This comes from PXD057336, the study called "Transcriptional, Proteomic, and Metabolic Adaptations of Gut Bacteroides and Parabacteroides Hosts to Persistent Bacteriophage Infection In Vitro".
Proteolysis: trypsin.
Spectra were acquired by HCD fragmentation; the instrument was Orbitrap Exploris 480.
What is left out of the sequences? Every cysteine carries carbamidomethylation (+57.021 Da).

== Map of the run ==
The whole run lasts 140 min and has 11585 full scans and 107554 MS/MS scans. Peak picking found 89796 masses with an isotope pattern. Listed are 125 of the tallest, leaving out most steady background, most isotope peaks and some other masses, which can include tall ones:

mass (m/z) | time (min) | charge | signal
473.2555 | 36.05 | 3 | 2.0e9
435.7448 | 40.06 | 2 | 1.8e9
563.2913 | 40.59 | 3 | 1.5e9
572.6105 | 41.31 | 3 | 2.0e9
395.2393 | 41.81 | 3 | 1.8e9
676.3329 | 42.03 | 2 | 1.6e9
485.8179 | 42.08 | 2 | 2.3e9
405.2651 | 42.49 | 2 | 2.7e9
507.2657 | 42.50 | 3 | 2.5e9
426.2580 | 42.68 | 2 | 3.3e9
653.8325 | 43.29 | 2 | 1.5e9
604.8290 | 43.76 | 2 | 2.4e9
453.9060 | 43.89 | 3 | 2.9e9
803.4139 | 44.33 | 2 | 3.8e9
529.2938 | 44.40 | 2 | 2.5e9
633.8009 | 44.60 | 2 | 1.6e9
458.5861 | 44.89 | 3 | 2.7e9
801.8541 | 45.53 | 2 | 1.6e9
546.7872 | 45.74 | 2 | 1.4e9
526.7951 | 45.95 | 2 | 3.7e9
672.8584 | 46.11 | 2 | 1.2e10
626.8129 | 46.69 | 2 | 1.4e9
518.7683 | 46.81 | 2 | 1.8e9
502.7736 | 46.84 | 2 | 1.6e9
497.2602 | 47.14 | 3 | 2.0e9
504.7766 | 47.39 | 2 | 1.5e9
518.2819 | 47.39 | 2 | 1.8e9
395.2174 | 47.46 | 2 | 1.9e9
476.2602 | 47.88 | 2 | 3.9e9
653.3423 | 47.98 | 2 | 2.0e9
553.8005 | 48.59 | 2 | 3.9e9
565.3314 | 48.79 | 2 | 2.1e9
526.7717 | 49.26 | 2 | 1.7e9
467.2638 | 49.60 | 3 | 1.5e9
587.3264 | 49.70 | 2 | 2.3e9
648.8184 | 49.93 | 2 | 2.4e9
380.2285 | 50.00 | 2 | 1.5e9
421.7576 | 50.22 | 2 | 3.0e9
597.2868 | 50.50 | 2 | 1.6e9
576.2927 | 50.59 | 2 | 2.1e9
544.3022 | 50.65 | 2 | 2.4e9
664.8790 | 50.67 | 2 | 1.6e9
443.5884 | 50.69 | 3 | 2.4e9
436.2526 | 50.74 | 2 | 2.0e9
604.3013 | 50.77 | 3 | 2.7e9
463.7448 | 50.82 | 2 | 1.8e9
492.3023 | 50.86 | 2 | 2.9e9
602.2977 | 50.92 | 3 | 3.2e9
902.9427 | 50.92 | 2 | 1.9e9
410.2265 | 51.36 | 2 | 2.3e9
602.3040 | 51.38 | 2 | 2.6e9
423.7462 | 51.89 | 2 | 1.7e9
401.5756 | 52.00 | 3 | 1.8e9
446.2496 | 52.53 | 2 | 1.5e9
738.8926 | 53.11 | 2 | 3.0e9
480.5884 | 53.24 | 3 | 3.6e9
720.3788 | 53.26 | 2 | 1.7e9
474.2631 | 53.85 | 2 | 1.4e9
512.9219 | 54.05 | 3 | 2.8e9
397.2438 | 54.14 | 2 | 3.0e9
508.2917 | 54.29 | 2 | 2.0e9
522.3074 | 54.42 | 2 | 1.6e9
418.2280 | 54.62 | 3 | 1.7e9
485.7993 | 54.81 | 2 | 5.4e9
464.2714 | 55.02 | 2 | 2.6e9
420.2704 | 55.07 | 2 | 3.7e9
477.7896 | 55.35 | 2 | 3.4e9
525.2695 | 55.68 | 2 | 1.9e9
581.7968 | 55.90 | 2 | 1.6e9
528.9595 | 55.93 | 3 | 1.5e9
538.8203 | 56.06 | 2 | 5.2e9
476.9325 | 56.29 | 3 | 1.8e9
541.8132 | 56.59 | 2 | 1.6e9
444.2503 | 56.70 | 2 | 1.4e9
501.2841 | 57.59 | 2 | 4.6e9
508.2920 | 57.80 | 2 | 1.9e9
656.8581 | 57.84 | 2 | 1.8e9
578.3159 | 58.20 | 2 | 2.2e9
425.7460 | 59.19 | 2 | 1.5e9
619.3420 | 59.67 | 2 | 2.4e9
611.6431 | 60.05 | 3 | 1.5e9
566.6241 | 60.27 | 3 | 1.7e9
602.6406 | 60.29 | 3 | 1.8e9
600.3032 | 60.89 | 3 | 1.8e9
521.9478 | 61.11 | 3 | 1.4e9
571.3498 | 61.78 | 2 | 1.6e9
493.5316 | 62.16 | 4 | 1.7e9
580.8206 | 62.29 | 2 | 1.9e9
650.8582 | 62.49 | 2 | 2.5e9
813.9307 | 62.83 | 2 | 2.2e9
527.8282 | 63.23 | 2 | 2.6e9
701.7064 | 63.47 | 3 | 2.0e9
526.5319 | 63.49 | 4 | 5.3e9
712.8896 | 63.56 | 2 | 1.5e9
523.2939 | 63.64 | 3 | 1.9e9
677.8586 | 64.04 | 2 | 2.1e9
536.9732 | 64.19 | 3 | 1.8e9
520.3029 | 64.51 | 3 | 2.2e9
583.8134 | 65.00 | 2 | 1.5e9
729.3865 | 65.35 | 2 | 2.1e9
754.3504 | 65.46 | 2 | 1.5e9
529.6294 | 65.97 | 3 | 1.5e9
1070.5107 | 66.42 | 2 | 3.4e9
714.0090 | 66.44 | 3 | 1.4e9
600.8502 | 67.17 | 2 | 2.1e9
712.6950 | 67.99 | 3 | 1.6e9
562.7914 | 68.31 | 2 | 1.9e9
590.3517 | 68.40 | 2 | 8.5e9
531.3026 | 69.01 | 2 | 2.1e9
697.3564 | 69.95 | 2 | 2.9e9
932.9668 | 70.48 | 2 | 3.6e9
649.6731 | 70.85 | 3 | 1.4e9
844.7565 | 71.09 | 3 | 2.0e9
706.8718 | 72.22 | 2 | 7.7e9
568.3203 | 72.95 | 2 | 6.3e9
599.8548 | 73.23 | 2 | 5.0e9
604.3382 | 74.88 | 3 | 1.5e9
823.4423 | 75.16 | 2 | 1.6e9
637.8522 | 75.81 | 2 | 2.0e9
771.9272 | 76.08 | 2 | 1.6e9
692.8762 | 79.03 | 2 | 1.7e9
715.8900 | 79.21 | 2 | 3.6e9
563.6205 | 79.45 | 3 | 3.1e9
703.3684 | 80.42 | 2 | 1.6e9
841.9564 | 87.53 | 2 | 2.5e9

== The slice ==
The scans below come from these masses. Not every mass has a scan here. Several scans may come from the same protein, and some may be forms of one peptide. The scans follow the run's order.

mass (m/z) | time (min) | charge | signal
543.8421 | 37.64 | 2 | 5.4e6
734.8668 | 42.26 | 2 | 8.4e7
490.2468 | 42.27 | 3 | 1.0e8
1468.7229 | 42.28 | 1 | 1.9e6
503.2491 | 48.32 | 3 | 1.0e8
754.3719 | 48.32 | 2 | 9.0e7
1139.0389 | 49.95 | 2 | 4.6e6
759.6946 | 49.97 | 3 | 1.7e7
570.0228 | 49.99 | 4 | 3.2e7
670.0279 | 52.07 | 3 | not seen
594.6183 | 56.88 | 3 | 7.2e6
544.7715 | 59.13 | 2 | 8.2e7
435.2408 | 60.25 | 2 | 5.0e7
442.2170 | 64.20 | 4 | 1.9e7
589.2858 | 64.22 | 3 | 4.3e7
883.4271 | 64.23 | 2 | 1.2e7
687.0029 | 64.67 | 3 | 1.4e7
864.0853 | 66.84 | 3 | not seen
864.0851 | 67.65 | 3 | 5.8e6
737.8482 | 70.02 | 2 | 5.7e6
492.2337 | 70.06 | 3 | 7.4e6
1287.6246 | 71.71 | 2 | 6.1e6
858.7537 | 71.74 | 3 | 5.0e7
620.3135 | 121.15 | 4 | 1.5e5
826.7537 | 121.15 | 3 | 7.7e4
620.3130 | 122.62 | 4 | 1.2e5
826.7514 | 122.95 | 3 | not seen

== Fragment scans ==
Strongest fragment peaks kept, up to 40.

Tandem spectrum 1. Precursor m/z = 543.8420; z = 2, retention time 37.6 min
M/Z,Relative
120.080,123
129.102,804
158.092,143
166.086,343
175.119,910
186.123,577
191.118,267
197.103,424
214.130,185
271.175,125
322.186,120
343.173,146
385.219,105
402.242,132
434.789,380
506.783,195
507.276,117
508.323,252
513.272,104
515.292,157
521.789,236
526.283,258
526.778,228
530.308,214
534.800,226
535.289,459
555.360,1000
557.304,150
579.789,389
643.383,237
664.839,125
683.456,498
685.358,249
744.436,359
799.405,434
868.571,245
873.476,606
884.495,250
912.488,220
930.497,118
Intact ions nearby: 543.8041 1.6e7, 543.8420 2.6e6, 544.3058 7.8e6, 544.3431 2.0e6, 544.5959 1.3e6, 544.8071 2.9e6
Proposed peptide: AFGKKPLAVR (good)
Matched peaks: {"175.119": "y1", "555.360": "y5", "683.456": "y6", "868.571": "y8", "434.789": "y8(2+)", "508.323": "y9(2+)", "158.092": "y1-NH3", "515.292": "b5-NH3", "191.118": "a2", "120.080": "imm(F)"}
Probably mixed in: GRETLQNLR/2 at m/z 543.80, with b2 214.130, b3 343.173, b5 557.304, y5 643.383, b6 685.358, y6 744.436, b7 799.405, y7 873.476, b8 912.488

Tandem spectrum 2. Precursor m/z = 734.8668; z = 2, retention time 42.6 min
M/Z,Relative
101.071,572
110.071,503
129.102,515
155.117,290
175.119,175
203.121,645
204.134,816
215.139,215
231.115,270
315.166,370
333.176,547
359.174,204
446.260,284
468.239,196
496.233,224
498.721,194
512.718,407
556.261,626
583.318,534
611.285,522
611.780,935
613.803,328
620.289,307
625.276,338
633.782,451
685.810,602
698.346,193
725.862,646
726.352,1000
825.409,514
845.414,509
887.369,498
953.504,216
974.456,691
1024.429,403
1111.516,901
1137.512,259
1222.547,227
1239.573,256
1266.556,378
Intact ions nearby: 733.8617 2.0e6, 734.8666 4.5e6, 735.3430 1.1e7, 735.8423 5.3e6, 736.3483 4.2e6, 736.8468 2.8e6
Proposed peptide: ELSGEKGYSTLER (good)
Matched peaks: {"175.119": "y1", "825.409": "y7", "953.504": "y8", "613.803": "y11(2+)", "215.139": "a2", "725.862": "parent-H2O(2+)", "726.352": "parent-NH3(2+)"}

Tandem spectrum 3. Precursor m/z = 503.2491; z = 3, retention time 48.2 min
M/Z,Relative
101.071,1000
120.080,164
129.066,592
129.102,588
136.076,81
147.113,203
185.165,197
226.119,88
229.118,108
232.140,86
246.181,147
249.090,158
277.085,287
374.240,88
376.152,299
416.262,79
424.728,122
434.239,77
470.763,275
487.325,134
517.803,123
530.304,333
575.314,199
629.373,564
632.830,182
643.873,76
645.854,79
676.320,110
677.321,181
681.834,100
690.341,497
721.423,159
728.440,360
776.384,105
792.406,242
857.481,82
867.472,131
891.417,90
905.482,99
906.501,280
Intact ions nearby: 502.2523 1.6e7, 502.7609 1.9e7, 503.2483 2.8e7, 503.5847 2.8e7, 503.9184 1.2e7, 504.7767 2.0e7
Proposed peptide: GADDDKGQSFIQVK (firm)
Matched peaks: {"147.113": "y1", "246.181": "y2", "374.240": "y3", "487.325": "y4", "721.423": "y6", "906.501": "y8", "517.803": "y9(2+)", "575.314": "y10(2+)", "632.830": "y11(2+)", "690.341": "y12(2+)", "129.066": "b2", "129.102": "y1-H2O", "681.834": "y12-NH3(2+)", "101.071": "a2", "120.080": "imm(F)"}
Probably mixed in: M[Oxidation]EVVNALGR/2 at m/z 502.76, with y2 232.140, b2 277.085, b3 376.152, y4 416.262, y5 530.304, y6 629.373, y7 728.440, y8 857.481

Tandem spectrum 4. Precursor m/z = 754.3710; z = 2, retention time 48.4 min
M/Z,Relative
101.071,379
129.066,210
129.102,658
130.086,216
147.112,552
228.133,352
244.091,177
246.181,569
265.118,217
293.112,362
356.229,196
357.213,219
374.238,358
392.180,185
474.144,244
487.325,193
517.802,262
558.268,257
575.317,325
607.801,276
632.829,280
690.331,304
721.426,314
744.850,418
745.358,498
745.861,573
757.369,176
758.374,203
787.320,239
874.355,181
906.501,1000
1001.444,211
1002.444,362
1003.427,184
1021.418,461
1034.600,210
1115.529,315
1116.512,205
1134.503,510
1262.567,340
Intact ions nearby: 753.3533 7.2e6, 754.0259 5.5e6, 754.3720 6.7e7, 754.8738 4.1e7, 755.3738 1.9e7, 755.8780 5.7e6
The same neutral mass as scan 3, at another charge and at about the same time. Shared peaks include that scan's y3, y4, y6, y8, y9(2+), y10(2+), y11(2+) and y12(2+).
Proposed peptide: GADDDKGQSFIQVK (firm)
Matched peaks: {"147.112": "y1", "246.181": "y2", "374.238": "y3", "487.325": "y4", "721.426": "y6", "906.501": "y8", "1034.600": "y9", "517.802": "y9(2+)", "575.317": "y10(2+)", "632.829": "y11(2+)", "690.331": "y12(2+)", "129.066": "b2", "244.091": "b3", "474.144": "b5", "787.320": "b8", "874.355": "b9", "1021.418": "b10", "1134.503": "b11", "1262.567": "b12", "129.102": "y1-H2O", "130.086": "y1-NH3", "356.229": "y3-H2O", "357.213": "y3-NH3", "101.071": "a2", "745.358": "parent-H2O(2+)", "745.861": "parent-NH3(2+)", "228.133": "internal QV"}

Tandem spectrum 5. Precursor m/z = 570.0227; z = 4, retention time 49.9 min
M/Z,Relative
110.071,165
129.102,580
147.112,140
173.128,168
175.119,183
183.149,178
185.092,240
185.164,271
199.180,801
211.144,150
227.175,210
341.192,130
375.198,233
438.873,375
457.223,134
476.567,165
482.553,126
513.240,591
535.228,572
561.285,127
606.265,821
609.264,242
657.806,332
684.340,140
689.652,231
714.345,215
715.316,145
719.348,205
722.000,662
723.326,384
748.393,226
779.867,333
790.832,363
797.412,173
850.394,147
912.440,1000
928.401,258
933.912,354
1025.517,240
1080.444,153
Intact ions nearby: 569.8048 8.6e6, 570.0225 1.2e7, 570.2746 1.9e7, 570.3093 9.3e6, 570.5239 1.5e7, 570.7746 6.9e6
Proposed peptide: IPSISAKPEHHDDMLACAER (firm)
Matched peaks: {"175.119": "y1", "375.198": "y3", "535.228": "y4", "606.265": "y5", "719.348": "y6", "850.394": "y7", "1080.444": "y9", "790.832": "y13(2+)", "933.912": "y16(2+)", "689.652": "y18(3+)", "722.000": "y19(3+)", "211.144": "b2", "714.345": "b13(2+)", "476.567": "b13(3+)", "779.867": "b14(2+)", "183.149": "a2", "185.092": "internal PS", "110.071": "imm(H)"}

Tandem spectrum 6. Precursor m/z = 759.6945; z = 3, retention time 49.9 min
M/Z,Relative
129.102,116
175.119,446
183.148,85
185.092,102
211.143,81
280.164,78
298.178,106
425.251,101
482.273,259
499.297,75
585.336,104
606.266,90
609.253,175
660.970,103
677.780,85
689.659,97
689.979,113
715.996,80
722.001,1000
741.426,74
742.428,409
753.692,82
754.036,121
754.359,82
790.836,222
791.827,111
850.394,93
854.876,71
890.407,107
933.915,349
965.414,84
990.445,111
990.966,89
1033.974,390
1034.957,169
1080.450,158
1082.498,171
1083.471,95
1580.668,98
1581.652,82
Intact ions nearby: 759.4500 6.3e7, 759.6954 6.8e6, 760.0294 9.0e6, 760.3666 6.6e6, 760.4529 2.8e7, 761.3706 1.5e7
Same neutral mass as scan 5, at another charge and at about the same time. The peaks in common include scan 5's b2, y1, y5, y7, y9, y13(2+), y16(2+) and y19(3+).
Proposed peptide: IPSISAKPEHHDDMLACAER (firm)
Matched peaks: {"175.119": "y1", "606.266": "y5", "850.394": "y7", "965.414": "y8", "1080.450": "y9", "609.253": "y10(2+)", "677.780": "y11(2+)", "1580.668": "y13", "790.836": "y13(2+)", "854.876": "y14(2+)", "890.407": "y15(2+)", "933.915": "y16(2+)", "990.445": "y17(2+)", "1033.974": "y18(2+)", "1082.498": "y19(2+)", "722.001": "y19(3+)", "211.143": "b2", "298.178": "b3", "280.164": "b3-H2O", "183.148": "a2", "753.692": "parent-H2O(3+)", "754.036": "parent-NH3(3+)", "185.092": "internal PS"}

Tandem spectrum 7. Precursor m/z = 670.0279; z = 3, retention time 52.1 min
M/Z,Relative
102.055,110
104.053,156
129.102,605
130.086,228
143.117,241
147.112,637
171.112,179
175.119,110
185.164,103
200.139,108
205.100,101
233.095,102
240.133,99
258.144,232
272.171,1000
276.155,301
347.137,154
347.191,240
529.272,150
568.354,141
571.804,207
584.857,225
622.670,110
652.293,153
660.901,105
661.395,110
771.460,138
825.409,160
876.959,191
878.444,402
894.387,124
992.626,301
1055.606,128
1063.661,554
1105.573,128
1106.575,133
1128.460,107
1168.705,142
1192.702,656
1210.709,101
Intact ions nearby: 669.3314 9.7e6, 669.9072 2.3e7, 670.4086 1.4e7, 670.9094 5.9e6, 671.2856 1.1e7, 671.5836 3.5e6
Proposed peptide: AAIGVKELSGEKGYSTLER (tentative)
Matched peaks: {"175.119": "y1", "825.409": "y7", "876.959": "y16(2+)", "622.670": "y17(3+)", "102.055": "imm(E)"}
Probably mixed in: AVLQRPLTLAEK/2 at m/z 669.91, with y1 147.112, b2 171.112, y2 276.155, y3 347.191, b5 568.354, y7 771.460, b9 992.626, b10 1063.661, y10 1168.705, b11 1192.702

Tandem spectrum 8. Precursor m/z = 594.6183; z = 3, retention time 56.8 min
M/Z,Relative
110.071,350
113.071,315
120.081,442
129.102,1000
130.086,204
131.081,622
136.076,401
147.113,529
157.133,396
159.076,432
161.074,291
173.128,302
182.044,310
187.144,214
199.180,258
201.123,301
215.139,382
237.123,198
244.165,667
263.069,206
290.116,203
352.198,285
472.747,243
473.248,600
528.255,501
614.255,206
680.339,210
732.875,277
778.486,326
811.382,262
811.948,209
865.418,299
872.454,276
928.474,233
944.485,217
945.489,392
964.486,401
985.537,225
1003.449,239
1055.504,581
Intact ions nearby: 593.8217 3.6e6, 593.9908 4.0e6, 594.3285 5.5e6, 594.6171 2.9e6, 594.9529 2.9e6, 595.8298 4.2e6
Proposed peptide: DM[Oxidation]ITHIPFDEEKYK (good)
Matched peaks: {"147.113": "y1", "811.382": "y6", "1055.504": "y8", "528.255": "y8(2+)", "263.069": "b2", "614.255": "b5", "129.102": "y1-H2O", "130.086": "y1-NH3", "352.198": "internal ITH", "110.071": "imm(H)", "120.081": "imm(F)", "136.076": "imm(Y)"}

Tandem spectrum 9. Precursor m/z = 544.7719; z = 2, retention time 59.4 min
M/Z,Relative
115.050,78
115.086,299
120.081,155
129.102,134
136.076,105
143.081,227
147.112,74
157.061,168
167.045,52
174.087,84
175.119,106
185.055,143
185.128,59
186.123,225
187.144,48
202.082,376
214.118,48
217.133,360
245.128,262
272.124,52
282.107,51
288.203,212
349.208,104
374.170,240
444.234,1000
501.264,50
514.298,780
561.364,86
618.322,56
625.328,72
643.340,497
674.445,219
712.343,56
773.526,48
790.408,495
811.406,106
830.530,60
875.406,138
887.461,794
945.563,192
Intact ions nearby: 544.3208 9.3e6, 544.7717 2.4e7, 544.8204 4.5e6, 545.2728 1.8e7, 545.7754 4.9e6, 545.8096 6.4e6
Proposed peptide: SNPFEPEIR (firm)
Matched peaks: {"175.119": "y1", "288.203": "y2", "514.298": "y4", "643.340": "y5", "790.408": "y6", "887.461": "y7", "444.234": "y7(2+)", "202.082": "b2", "625.328": "y5-H2O", "185.055": "b2-NH3", "282.107": "b3-NH3", "174.087": "a2", "217.133": "internal PF-CO", "245.128": "internal PF", "374.170": "internal PFE", "120.081": "imm(F)"}

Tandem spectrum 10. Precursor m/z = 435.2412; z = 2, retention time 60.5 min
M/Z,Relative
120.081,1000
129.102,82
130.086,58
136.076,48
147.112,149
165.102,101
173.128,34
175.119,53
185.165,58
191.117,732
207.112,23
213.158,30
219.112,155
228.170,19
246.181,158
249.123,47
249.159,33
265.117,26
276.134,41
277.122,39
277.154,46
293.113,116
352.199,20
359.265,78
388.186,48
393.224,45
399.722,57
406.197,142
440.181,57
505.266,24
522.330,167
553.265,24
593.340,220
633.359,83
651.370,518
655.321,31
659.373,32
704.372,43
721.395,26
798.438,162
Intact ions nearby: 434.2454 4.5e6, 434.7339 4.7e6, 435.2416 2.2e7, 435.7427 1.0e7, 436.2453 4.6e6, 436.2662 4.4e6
Proposed peptide: AFEYLVK (firm)
Matched peaks: {"147.112": "y1", "246.181": "y2", "359.265": "y3", "522.330": "y4", "651.370": "y5", "798.438": "y6", "399.722": "y6(2+)", "219.112": "b2", "129.102": "y1-H2O", "130.086": "y1-NH3", "228.170": "y2-H2O", "633.359": "y5-H2O", "191.117": "a2", "185.165": "internal LV-CO", "213.158": "internal LV", "249.159": "internal YL-CO", "265.117": "internal EY-CO", "277.154": "internal YL", "293.113": "internal EY", "388.186": "internal EYL-H2O", "406.197": "internal EYL", "440.181": "internal FEY", "505.266": "internal EYLV", "553.265": "internal FEYL", "120.081": "imm(F)", "136.076": "imm(Y)"}

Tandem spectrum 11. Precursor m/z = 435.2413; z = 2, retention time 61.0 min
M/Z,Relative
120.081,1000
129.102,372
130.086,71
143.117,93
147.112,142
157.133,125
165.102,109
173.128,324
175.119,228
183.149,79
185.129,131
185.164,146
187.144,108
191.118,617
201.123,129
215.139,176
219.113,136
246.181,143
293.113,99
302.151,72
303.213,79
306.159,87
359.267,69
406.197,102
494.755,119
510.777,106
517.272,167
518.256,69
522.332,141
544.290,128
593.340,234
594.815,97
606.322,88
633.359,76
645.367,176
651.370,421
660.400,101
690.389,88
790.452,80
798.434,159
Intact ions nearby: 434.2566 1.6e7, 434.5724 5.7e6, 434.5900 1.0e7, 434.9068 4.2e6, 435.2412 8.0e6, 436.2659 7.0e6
Same precursor as scan 10 and at about the same time. Shared peaks include that scan's b2, y1, y2, y3, y4, y5 and y6.
Proposed peptide: AFEYLVK (firm)
Matched peaks: {"147.112": "y1", "246.181": "y2", "359.267": "y3", "522.332": "y4", "651.370": "y5", "798.434": "y6", "219.113": "b2", "129.102": "y1-H2O", "130.086": "y1-NH3", "633.359": "y5-H2O", "191.118": "a2", "293.113": "internal EY", "406.197": "internal EYL", "120.081": "imm(F)"}

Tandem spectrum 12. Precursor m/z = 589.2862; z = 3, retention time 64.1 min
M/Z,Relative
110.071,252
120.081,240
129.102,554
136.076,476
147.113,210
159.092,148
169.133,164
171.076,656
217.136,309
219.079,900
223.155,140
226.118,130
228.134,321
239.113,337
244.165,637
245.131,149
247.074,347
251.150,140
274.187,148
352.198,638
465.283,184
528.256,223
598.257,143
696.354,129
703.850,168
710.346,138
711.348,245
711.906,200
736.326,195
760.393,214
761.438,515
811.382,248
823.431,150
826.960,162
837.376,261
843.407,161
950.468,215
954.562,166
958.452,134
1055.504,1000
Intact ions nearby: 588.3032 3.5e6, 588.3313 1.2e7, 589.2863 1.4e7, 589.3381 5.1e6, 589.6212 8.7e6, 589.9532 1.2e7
Relative to scan 8, this peptide measures about 16.00 Da lighter. Recurring here: that scan's y1, y6, y8 and y8(2+). Shifted by that mass: that scan's b2 to 247.074.
Proposed peptide: DMITHIPFDEEKYK (firm)
Matched peaks: {"147.113": "y1", "696.354": "y5", "811.382": "y6", "958.452": "y7", "1055.504": "y8", "528.256": "y8(2+)", "703.850": "y11(2+)", "760.393": "y12(2+)", "247.074": "b2", "711.348": "b6", "129.102": "y1-H2O", "219.079": "a2", "217.136": "internal MI-CO", "223.155": "internal HI-CO", "239.113": "internal TH", "245.131": "internal MI", "251.150": "internal HI", "352.198": "internal ITH", "465.283": "internal ITHI", "110.071": "imm(H)", "120.081": "imm(F)", "136.076": "imm(Y)"}

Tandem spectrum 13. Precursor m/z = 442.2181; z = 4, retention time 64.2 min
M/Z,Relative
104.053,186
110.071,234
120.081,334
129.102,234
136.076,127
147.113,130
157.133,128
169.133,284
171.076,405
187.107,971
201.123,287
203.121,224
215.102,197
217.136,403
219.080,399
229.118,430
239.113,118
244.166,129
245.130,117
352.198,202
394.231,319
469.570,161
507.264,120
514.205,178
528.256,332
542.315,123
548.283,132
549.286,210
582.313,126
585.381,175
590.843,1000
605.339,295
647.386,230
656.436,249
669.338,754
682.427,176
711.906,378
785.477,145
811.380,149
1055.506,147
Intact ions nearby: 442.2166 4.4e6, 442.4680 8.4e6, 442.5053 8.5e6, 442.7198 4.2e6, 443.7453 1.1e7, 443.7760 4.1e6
Same neutral mass as scan 12, in a different charge state and at about the same time. The peaks in common include scan 12's y1, y6, y8 and y8(2+).
Proposed peptide: DMITHIPFDEEKYK (good)
Matched peaks: {"147.113": "y1", "811.380": "y6", "1055.506": "y8", "528.256": "y8(2+)", "469.570": "y11(3+)", "507.264": "y12(3+)", "129.102": "y1-H2O", "219.080": "a2", "352.198": "internal ITH", "104.053": "imm(M)", "110.071": "imm(H)", "120.081": "imm(F)", "136.076": "imm(Y)"}

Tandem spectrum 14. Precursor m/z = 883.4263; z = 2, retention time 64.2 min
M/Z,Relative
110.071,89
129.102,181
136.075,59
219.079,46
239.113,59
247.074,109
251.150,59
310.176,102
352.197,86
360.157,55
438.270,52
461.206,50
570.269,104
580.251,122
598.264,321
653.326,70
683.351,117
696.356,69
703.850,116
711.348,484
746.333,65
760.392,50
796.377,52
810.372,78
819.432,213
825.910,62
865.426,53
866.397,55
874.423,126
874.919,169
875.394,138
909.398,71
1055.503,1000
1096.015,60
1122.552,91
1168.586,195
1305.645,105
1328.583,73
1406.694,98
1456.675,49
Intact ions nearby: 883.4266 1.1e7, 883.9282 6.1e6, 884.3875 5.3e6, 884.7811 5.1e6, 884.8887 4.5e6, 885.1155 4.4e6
Same neutral mass as scan 12, in a different charge state and at about the same time. Shared peaks include that scan's b2, b6, y5, y8, y11(2+) and y12(2+).
Proposed peptide: DMITHIPFDEEKYK (firm)
Matched peaks: {"310.176": "y2", "438.270": "y3", "696.356": "y5", "1055.503": "y8", "1168.586": "y9", "1305.645": "y10", "653.326": "y10(2+)", "1406.694": "y11", "703.850": "y11(2+)", "760.392": "y12(2+)", "825.910": "y13(2+)", "247.074": "b2", "360.157": "b3", "461.206": "b4", "598.264": "b5", "711.348": "b6", "1328.583": "b11", "1456.675": "b12", "810.372": "b13(2+)", "129.102": "y1-H2O", "580.251": "b5-H2O", "219.079": "a2", "570.269": "a5", "683.351": "a6", "874.423": "parent-H2O(2+)", "874.919": "parent-NH3(2+)", "239.113": "internal TH", "251.150": "internal HI", "352.197": "internal ITH", "746.333": "internal PFDEEK", "110.071": "imm(H)", "136.075": "imm(Y)"}

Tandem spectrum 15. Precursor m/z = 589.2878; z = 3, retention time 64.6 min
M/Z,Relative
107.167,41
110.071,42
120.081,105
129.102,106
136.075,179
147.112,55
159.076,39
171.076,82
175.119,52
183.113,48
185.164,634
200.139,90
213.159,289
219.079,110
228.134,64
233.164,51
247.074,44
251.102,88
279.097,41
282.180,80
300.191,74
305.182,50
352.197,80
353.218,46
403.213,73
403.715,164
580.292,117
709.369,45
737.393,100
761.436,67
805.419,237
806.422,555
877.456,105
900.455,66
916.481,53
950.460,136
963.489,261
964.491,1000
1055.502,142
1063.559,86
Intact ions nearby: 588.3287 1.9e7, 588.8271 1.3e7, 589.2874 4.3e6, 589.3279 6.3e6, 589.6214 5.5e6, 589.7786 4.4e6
The same precursor as scan 12. Recurring here: scan 12's b2, y1 and y8.
Proposed peptide: DMITHIPFDEEKYK (tentative)
Matched peaks: {"147.112": "y1", "1055.502": "y8", "247.074": "b2", "129.102": "y1-H2O", "219.079": "a2", "110.071": "imm(H)", "120.081": "imm(F)", "136.075": "imm(Y)"}

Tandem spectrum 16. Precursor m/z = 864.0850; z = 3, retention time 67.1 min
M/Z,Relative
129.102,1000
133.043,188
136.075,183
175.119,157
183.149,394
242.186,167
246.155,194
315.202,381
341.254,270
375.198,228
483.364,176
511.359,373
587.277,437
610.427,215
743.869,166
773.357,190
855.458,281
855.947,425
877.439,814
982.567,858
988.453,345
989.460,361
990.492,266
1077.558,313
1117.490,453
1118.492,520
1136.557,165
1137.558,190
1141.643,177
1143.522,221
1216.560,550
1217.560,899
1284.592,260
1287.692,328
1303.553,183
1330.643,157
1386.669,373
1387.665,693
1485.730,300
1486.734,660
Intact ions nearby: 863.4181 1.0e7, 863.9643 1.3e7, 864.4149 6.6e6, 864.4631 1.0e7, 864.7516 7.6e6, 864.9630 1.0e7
Proposed peptide: VTPM[Oxidation]HGGQGYVCPISLPAYQAAEK (tentative)
Matched peaks: {"877.439": "y8", "1077.558": "y10", "1287.692": "y12", "1143.522": "b11", "1303.553": "b12", "129.102": "y1-H2O", "133.043": "imm(C(cam))", "136.075": "imm(Y)"}
Probably mixed in: KIVGIVETNWPDEAR/2 at m/z 863.96, with y1 175.119, b2 242.186, y2 246.155, b3 341.254, y3 375.198, b5 511.359, y5 587.277, b6 610.427, y6 773.357, y8 988.453, y9 1117.490, y10 1216.560, y12 1386.669, y13 1485.730

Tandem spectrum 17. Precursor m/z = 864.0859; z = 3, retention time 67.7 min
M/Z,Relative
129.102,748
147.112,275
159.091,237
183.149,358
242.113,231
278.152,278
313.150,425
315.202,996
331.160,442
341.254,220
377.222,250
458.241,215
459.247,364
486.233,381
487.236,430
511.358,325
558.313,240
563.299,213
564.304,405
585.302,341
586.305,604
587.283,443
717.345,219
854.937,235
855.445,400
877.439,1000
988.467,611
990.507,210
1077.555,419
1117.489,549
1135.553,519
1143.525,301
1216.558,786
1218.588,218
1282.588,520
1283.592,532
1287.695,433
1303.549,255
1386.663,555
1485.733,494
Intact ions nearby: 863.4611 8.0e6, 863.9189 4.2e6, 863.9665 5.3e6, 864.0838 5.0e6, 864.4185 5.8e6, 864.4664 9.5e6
Proposed peptide: VTPM[Oxidation]HGGQGYVCPISLPAYQAAEK (good)
Matched peaks: {"147.112": "y1", "877.439": "y8", "1077.555": "y10", "1287.695": "y12", "1143.525": "b11", "1303.549": "b12", "129.102": "y1-H2O"}
Probably mixed in: KIVGIVETNWPDEAR/2 at m/z 863.96, with b3 341.254, b5 511.358, y9 1117.489, y10 1216.558, y12 1386.663, y13 1485.733

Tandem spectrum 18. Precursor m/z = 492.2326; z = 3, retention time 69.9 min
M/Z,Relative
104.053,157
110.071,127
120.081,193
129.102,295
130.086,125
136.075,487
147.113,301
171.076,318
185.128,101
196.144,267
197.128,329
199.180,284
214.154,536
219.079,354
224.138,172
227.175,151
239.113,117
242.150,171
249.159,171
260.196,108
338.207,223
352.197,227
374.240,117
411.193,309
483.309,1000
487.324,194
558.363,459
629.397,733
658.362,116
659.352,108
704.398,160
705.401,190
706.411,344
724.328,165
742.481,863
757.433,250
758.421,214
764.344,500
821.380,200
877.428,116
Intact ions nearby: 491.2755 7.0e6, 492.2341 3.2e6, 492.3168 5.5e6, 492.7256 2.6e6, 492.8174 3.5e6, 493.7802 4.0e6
Against scan 14, the neutral mass is about 291.16 Da lighter. Moved by the same mass: scan 14's y3 to 147.113 (y1 here), y8 to 764.344 (y6 here), y9 to 877.428 (y7 here).
Proposed peptide: DMITHIPFDEEK (good)
Matched peaks: {"147.113": "y1", "764.344": "y6", "877.428": "y7", "129.102": "y1-H2O", "130.086": "y1-NH3", "219.079": "a2", "104.053": "imm(M)", "110.071": "imm(H)", "120.081": "imm(F)"}
Probably mixed in: QILAALNIK/2 at m/z 492.32, with b2 242.150, y2 260.196, y3 374.240, y4 487.324, y5 558.363, y6 629.397, y7 742.481

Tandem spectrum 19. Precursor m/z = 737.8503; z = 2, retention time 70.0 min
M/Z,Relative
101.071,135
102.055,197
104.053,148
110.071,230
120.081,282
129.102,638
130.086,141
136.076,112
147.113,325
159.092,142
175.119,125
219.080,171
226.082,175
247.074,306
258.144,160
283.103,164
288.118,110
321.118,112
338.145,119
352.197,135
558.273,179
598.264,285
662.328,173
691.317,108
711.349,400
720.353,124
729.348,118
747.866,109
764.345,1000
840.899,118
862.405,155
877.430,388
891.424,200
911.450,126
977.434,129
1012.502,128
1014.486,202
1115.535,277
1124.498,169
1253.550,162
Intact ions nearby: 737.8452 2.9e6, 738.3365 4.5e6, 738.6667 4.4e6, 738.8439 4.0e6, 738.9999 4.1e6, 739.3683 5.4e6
The same neutral mass as scan 18, in a different charge state and at about the same time. Recurring here: scan 18's y1, y6 and y7.
Proposed peptide: DMITHIPFDEEK (firm)
Matched peaks: {"147.113": "y1", "764.345": "y6", "877.430": "y7", "1014.486": "y8", "1115.535": "y9", "558.273": "y9(2+)", "247.074": "b2", "598.264": "b5", "711.349": "b6", "129.102": "y1-H2O", "130.086": "y1-NH3", "258.144": "y2-H2O", "219.080": "a2", "352.197": "internal ITH", "102.055": "imm(E)", "104.053": "imm(M)", "110.071": "imm(H)", "120.081": "imm(F)"}
Probably mixed in: ENGMTADIKEFDAEMQQQK/3 at m/z 738.33, with y5 662.328, y7 862.405, y8 977.434, y9 1124.498, y10 1253.550

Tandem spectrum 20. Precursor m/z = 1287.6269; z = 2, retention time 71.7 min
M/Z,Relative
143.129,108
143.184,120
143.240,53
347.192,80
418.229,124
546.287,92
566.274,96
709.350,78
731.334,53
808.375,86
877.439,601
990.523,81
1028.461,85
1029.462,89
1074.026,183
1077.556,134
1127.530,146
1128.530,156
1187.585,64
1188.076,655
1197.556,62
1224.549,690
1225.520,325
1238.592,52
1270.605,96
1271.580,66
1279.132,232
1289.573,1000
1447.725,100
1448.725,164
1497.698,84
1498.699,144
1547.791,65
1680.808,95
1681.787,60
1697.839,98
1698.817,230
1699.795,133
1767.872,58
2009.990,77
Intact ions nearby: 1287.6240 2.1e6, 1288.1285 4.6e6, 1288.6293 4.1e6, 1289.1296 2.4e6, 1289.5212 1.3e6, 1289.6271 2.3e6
Against scan 17, this peptide measures about 16.00 Da lighter. Shared peaks include scan 17's y8 and y10. Moved by the same mass: that scan's b11 to 1127.530.
Proposed peptide: VTPMHGGQGYVCPISLPAYQAAEK (firm)
Matched peaks: {"347.192": "y3", "418.229": "y4", "546.287": "y5", "709.350": "y6", "877.439": "y8", "990.523": "y9", "1077.556": "y10", "1447.725": "y13", "566.274": "b5", "808.375": "b8", "1028.461": "b10", "1127.530": "b11", "1497.698": "b14", "1029.462": "b10 iso1", "1128.530": "b11 iso1", "1448.725": "y13 iso1", "1498.699": "b14 iso1"}

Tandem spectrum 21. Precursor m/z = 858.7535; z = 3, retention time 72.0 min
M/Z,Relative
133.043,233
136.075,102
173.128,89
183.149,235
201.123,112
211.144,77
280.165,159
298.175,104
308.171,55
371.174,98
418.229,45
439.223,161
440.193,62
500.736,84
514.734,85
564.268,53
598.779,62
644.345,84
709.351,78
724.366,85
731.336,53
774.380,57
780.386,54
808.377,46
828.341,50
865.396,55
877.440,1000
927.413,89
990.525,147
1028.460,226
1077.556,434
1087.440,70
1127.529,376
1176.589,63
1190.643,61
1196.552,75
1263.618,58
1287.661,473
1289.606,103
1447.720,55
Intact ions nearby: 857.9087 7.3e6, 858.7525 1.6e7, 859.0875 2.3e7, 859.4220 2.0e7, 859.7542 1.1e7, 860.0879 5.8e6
Same neutral mass as scan 20, at another charge and at about the same time. Shared peaks include that scan's b10, b11, y4, y6, y8, y9, y10 and y13.
Proposed peptide: VTPMHGGQGYVCPISLPAYQAAEK (firm)
Matched peaks: {"418.229": "y4", "709.351": "y6", "780.386": "y7", "877.440": "y8", "439.223": "y8(2+)", "990.525": "y9", "1077.556": "y10", "1190.643": "y11", "644.345": "y12(2+)", "1447.720": "y13", "724.366": "y13(2+)", "201.123": "b2", "298.175": "b3", "808.377": "b8", "865.396": "b9", "1028.460": "b10", "514.734": "b10(2+)", "1127.529": "b11", "564.268": "b11(2+)", "280.165": "b3-H2O", "173.128": "a2", "183.149": "internal PI-CO", "211.144": "internal PI", "371.174": "internal CPI", "133.043": "imm(C(cam))", "136.075": "imm(Y)"}

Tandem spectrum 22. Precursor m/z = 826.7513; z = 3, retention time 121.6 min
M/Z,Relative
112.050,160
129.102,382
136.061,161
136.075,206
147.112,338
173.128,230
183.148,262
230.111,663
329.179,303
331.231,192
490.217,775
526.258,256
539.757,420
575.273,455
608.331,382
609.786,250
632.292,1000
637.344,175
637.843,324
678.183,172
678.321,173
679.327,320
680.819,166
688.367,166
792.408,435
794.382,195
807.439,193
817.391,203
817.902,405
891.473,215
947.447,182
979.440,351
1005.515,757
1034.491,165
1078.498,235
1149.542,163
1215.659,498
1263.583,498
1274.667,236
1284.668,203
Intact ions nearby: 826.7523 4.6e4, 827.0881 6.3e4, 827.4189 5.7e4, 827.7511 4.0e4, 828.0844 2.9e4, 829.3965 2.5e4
Proposed peptide: DLHSGHFGGAVANPINVLCGMIAK (good)
Matched peaks: {"147.112": "y1", "331.231": "y3", "679.327": "y6", "792.408": "y7", "891.473": "y8", "1005.515": "y9", "1215.659": "y11", "608.331": "y11(2+)", "979.440": "b10", "490.217": "b10(2+)", "1078.498": "b11", "539.757": "b11(2+)", "1149.542": "b12", "575.273": "b12(2+)", "1263.583": "b13", "632.292": "b13(2+)", "680.819": "b14(2+)", "794.382": "b16(2+)", "129.102": "y1-H2O"}

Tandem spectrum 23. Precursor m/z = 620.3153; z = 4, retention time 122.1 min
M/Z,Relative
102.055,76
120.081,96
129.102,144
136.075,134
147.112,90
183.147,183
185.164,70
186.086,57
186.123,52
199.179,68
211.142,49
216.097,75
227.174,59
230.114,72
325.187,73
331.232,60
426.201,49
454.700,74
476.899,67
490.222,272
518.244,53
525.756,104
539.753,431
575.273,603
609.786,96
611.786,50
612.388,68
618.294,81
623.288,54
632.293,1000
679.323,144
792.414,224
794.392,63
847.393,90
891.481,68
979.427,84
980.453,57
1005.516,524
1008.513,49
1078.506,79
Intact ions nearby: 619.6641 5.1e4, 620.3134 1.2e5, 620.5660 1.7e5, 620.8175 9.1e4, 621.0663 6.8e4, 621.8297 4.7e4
Same neutral mass as scan 22, at another charge and at about the same time. Recurring here: scan 22's b13(2+), b16(2+), y1, y3, y6, y7, y8 and y9.
Proposed peptide: DLHSGHFGGAVANPINVLCGMIAK (firm)
Matched peaks: {"147.112": "y1", "331.232": "y3", "679.323": "y6", "792.414": "y7", "891.481": "y8", "1005.516": "y9", "426.201": "b8(2+)", "454.700": "b9(2+)", "979.427": "b10", "490.222": "b10(2+)", "1078.506": "b11", "539.753": "b11(2+)", "575.273": "b12(2+)", "632.293": "b13(2+)", "794.392": "b16(2+)", "129.102": "y1-H2O", "623.288": "b13-H2O(2+)", "183.147": "internal PI-CO", "186.086": "internal AN", "211.142": "internal PI", "325.187": "internal NPI", "120.081": "imm(F)"}

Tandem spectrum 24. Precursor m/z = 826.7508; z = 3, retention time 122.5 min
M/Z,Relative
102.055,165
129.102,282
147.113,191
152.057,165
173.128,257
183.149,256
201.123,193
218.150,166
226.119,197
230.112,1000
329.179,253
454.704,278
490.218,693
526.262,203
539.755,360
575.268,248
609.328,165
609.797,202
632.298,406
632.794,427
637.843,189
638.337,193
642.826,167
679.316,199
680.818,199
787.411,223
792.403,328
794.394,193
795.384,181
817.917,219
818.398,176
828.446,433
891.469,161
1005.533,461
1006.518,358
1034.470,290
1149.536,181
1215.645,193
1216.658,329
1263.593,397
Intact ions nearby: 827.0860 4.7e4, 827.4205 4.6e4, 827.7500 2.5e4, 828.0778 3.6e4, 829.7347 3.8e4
The same precursor as scan 22. The peaks in common include that scan's b14(2+), b16(2+), y1, y6, y7, y8, y9 and y11.
Proposed peptide: DLHSGHFGGAVANPINVLCGMIAK (firm)
Matched peaks: {"147.113": "y1", "218.150": "y2", "679.316": "y6", "792.403": "y7", "891.469": "y8", "1005.533": "y9", "1215.645": "y11", "454.704": "b9(2+)", "490.218": "b10(2+)", "539.755": "b11(2+)", "1149.536": "b12", "575.268": "b12(2+)", "1263.593": "b13", "632.298": "b13(2+)", "680.818": "b14(2+)", "794.394": "b16(2+)", "129.102": "y1-H2O", "201.123": "a2", "632.794": "b13(2+) iso1"}

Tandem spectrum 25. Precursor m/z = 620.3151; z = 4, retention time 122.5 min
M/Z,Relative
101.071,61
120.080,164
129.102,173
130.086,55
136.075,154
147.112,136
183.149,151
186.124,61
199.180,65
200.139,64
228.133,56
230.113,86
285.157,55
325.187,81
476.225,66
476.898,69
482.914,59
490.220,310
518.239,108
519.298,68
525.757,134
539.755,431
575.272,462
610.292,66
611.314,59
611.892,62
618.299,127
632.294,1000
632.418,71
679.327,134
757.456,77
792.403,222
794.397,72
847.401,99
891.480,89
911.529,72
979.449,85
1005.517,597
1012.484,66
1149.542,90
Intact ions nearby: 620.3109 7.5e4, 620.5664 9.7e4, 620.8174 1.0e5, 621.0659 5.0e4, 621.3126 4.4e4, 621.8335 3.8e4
Same neutral mass as scan 24, at another charge and at about the same time. Recurring here: that scan's b12(2+), b13(2+), b16(2+), y1, y6, y7, y8 and y9.
Proposed peptide: DLHSGHFGGAVANPINVLCGMIAK (good)
Matched peaks: {"147.112": "y1", "519.298": "y5", "679.327": "y6", "792.403": "y7", "891.480": "y8", "1005.517": "y9", "979.449": "b10", "490.220": "b10(2+)", "539.755": "b11(2+)", "1149.542": "b12", "575.272": "b12(2+)", "632.294": "b13(2+)", "794.397": "b16(2+)", "129.102": "y1-H2O", "130.086": "y1-NH3", "200.139": "y2-H2O", "228.133": "internal IN", "285.157": "internal VAN", "325.187": "internal NPI", "120.080": "imm(F)"}

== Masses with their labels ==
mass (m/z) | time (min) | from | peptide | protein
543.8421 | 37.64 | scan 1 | AFGKKPLAVR | Dipeptidase (A0A3E4KZG7)
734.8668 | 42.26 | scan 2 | ELSGEKGYSTLER | Dipeptidase (A0A3E4KZG7)
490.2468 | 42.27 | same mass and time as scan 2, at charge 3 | ELSGEKGYSTLER | Dipeptidase (A0A3E4KZG7)
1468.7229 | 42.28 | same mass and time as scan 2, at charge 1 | ELSGEKGYSTLER | Dipeptidase (A0A3E4KZG7)
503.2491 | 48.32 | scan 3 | GADDDKGQSFIQVK | Dipeptidase (A0A3E4KZG7)
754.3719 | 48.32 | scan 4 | GADDDKGQSFIQVK | Dipeptidase (A0A3E4KZG7)
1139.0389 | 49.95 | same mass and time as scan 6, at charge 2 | IPSISAKPEHHDDMLACAER | Dipeptidase (A0A3E4KZG7)
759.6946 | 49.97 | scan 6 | IPSISAKPEHHDDMLACAER | Dipeptidase (A0A3E4KZG7)
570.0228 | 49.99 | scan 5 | IPSISAKPEHHDDMLACAER | Dipeptidase (A0A3E4KZG7)
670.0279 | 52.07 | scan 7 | AAIGVKELSGEKGYSTLER (uncertain) | Dipeptidase (A0A3E4KZG7), if the peptide is right
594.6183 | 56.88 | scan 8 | DM[Oxidation]ITHIPFDEEKYK | Dipeptidase (A0A3E4KZG7)
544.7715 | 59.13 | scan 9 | SNPFEPEIR | Dipeptidase (A0A3E4KZG7)
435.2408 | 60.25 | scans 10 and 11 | AFEYLVK | Dipeptidase (A0A3E4KZG7)
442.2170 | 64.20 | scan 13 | DMITHIPFDEEKYK | Dipeptidase (A0A3E4KZG7)
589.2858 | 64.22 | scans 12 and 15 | DMITHIPFDEEKYK | Dipeptidase (A0A3E4KZG7)
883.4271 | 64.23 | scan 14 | DMITHIPFDEEKYK | Dipeptidase (A0A3E4KZG7)
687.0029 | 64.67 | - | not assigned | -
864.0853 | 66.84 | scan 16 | VTPM[Oxidation]HGGQGYVCPISLPAYQAAEK (uncertain) | Dipeptidase (A0A3E4KZG7), if the peptide is right
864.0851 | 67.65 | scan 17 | VTPM[Oxidation]HGGQGYVCPISLPAYQAAEK | Dipeptidase (A0A3E4KZG7)
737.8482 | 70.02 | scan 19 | DMITHIPFDEEK | Dipeptidase (A0A3E4KZG7)
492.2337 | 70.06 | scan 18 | DMITHIPFDEEK | Dipeptidase (A0A3E4KZG7)
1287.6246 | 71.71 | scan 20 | VTPMHGGQGYVCPISLPAYQAAEK | Dipeptidase (A0A3E4KZG7)
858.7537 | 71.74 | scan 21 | VTPMHGGQGYVCPISLPAYQAAEK | Dipeptidase (A0A3E4KZG7)
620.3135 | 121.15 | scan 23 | DLHSGHFGGAVANPINVLCGMIAK | Dipeptidase (A0A3E4KZG7)
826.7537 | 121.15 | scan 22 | DLHSGHFGGAVANPINVLCGMIAK | Dipeptidase (A0A3E4KZG7)
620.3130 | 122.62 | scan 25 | DLHSGHFGGAVANPINVLCGMIAK | Dipeptidase (A0A3E4KZG7)
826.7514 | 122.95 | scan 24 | DLHSGHFGGAVANPINVLCGMIAK | Dipeptidase (A0A3E4KZG7)

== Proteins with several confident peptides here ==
- Scans 1, 2, 3, 4, 5, 6, 8, 9, 10, 11, 12, 13, 14, 17, 18, 19, 20, 21, 22, 23, 24 and 25: 10 peptides of Dipeptidase (DWX27_18885, A0A3E4KZG7, Bacteroides intestinalis). These scans cover residues 25-44, 100-108, 116-136, 210-233, 259-272, 279-291, 357-380 and 385-394 of its 451 residues. Scans 7, 15 and 16 may belong here too.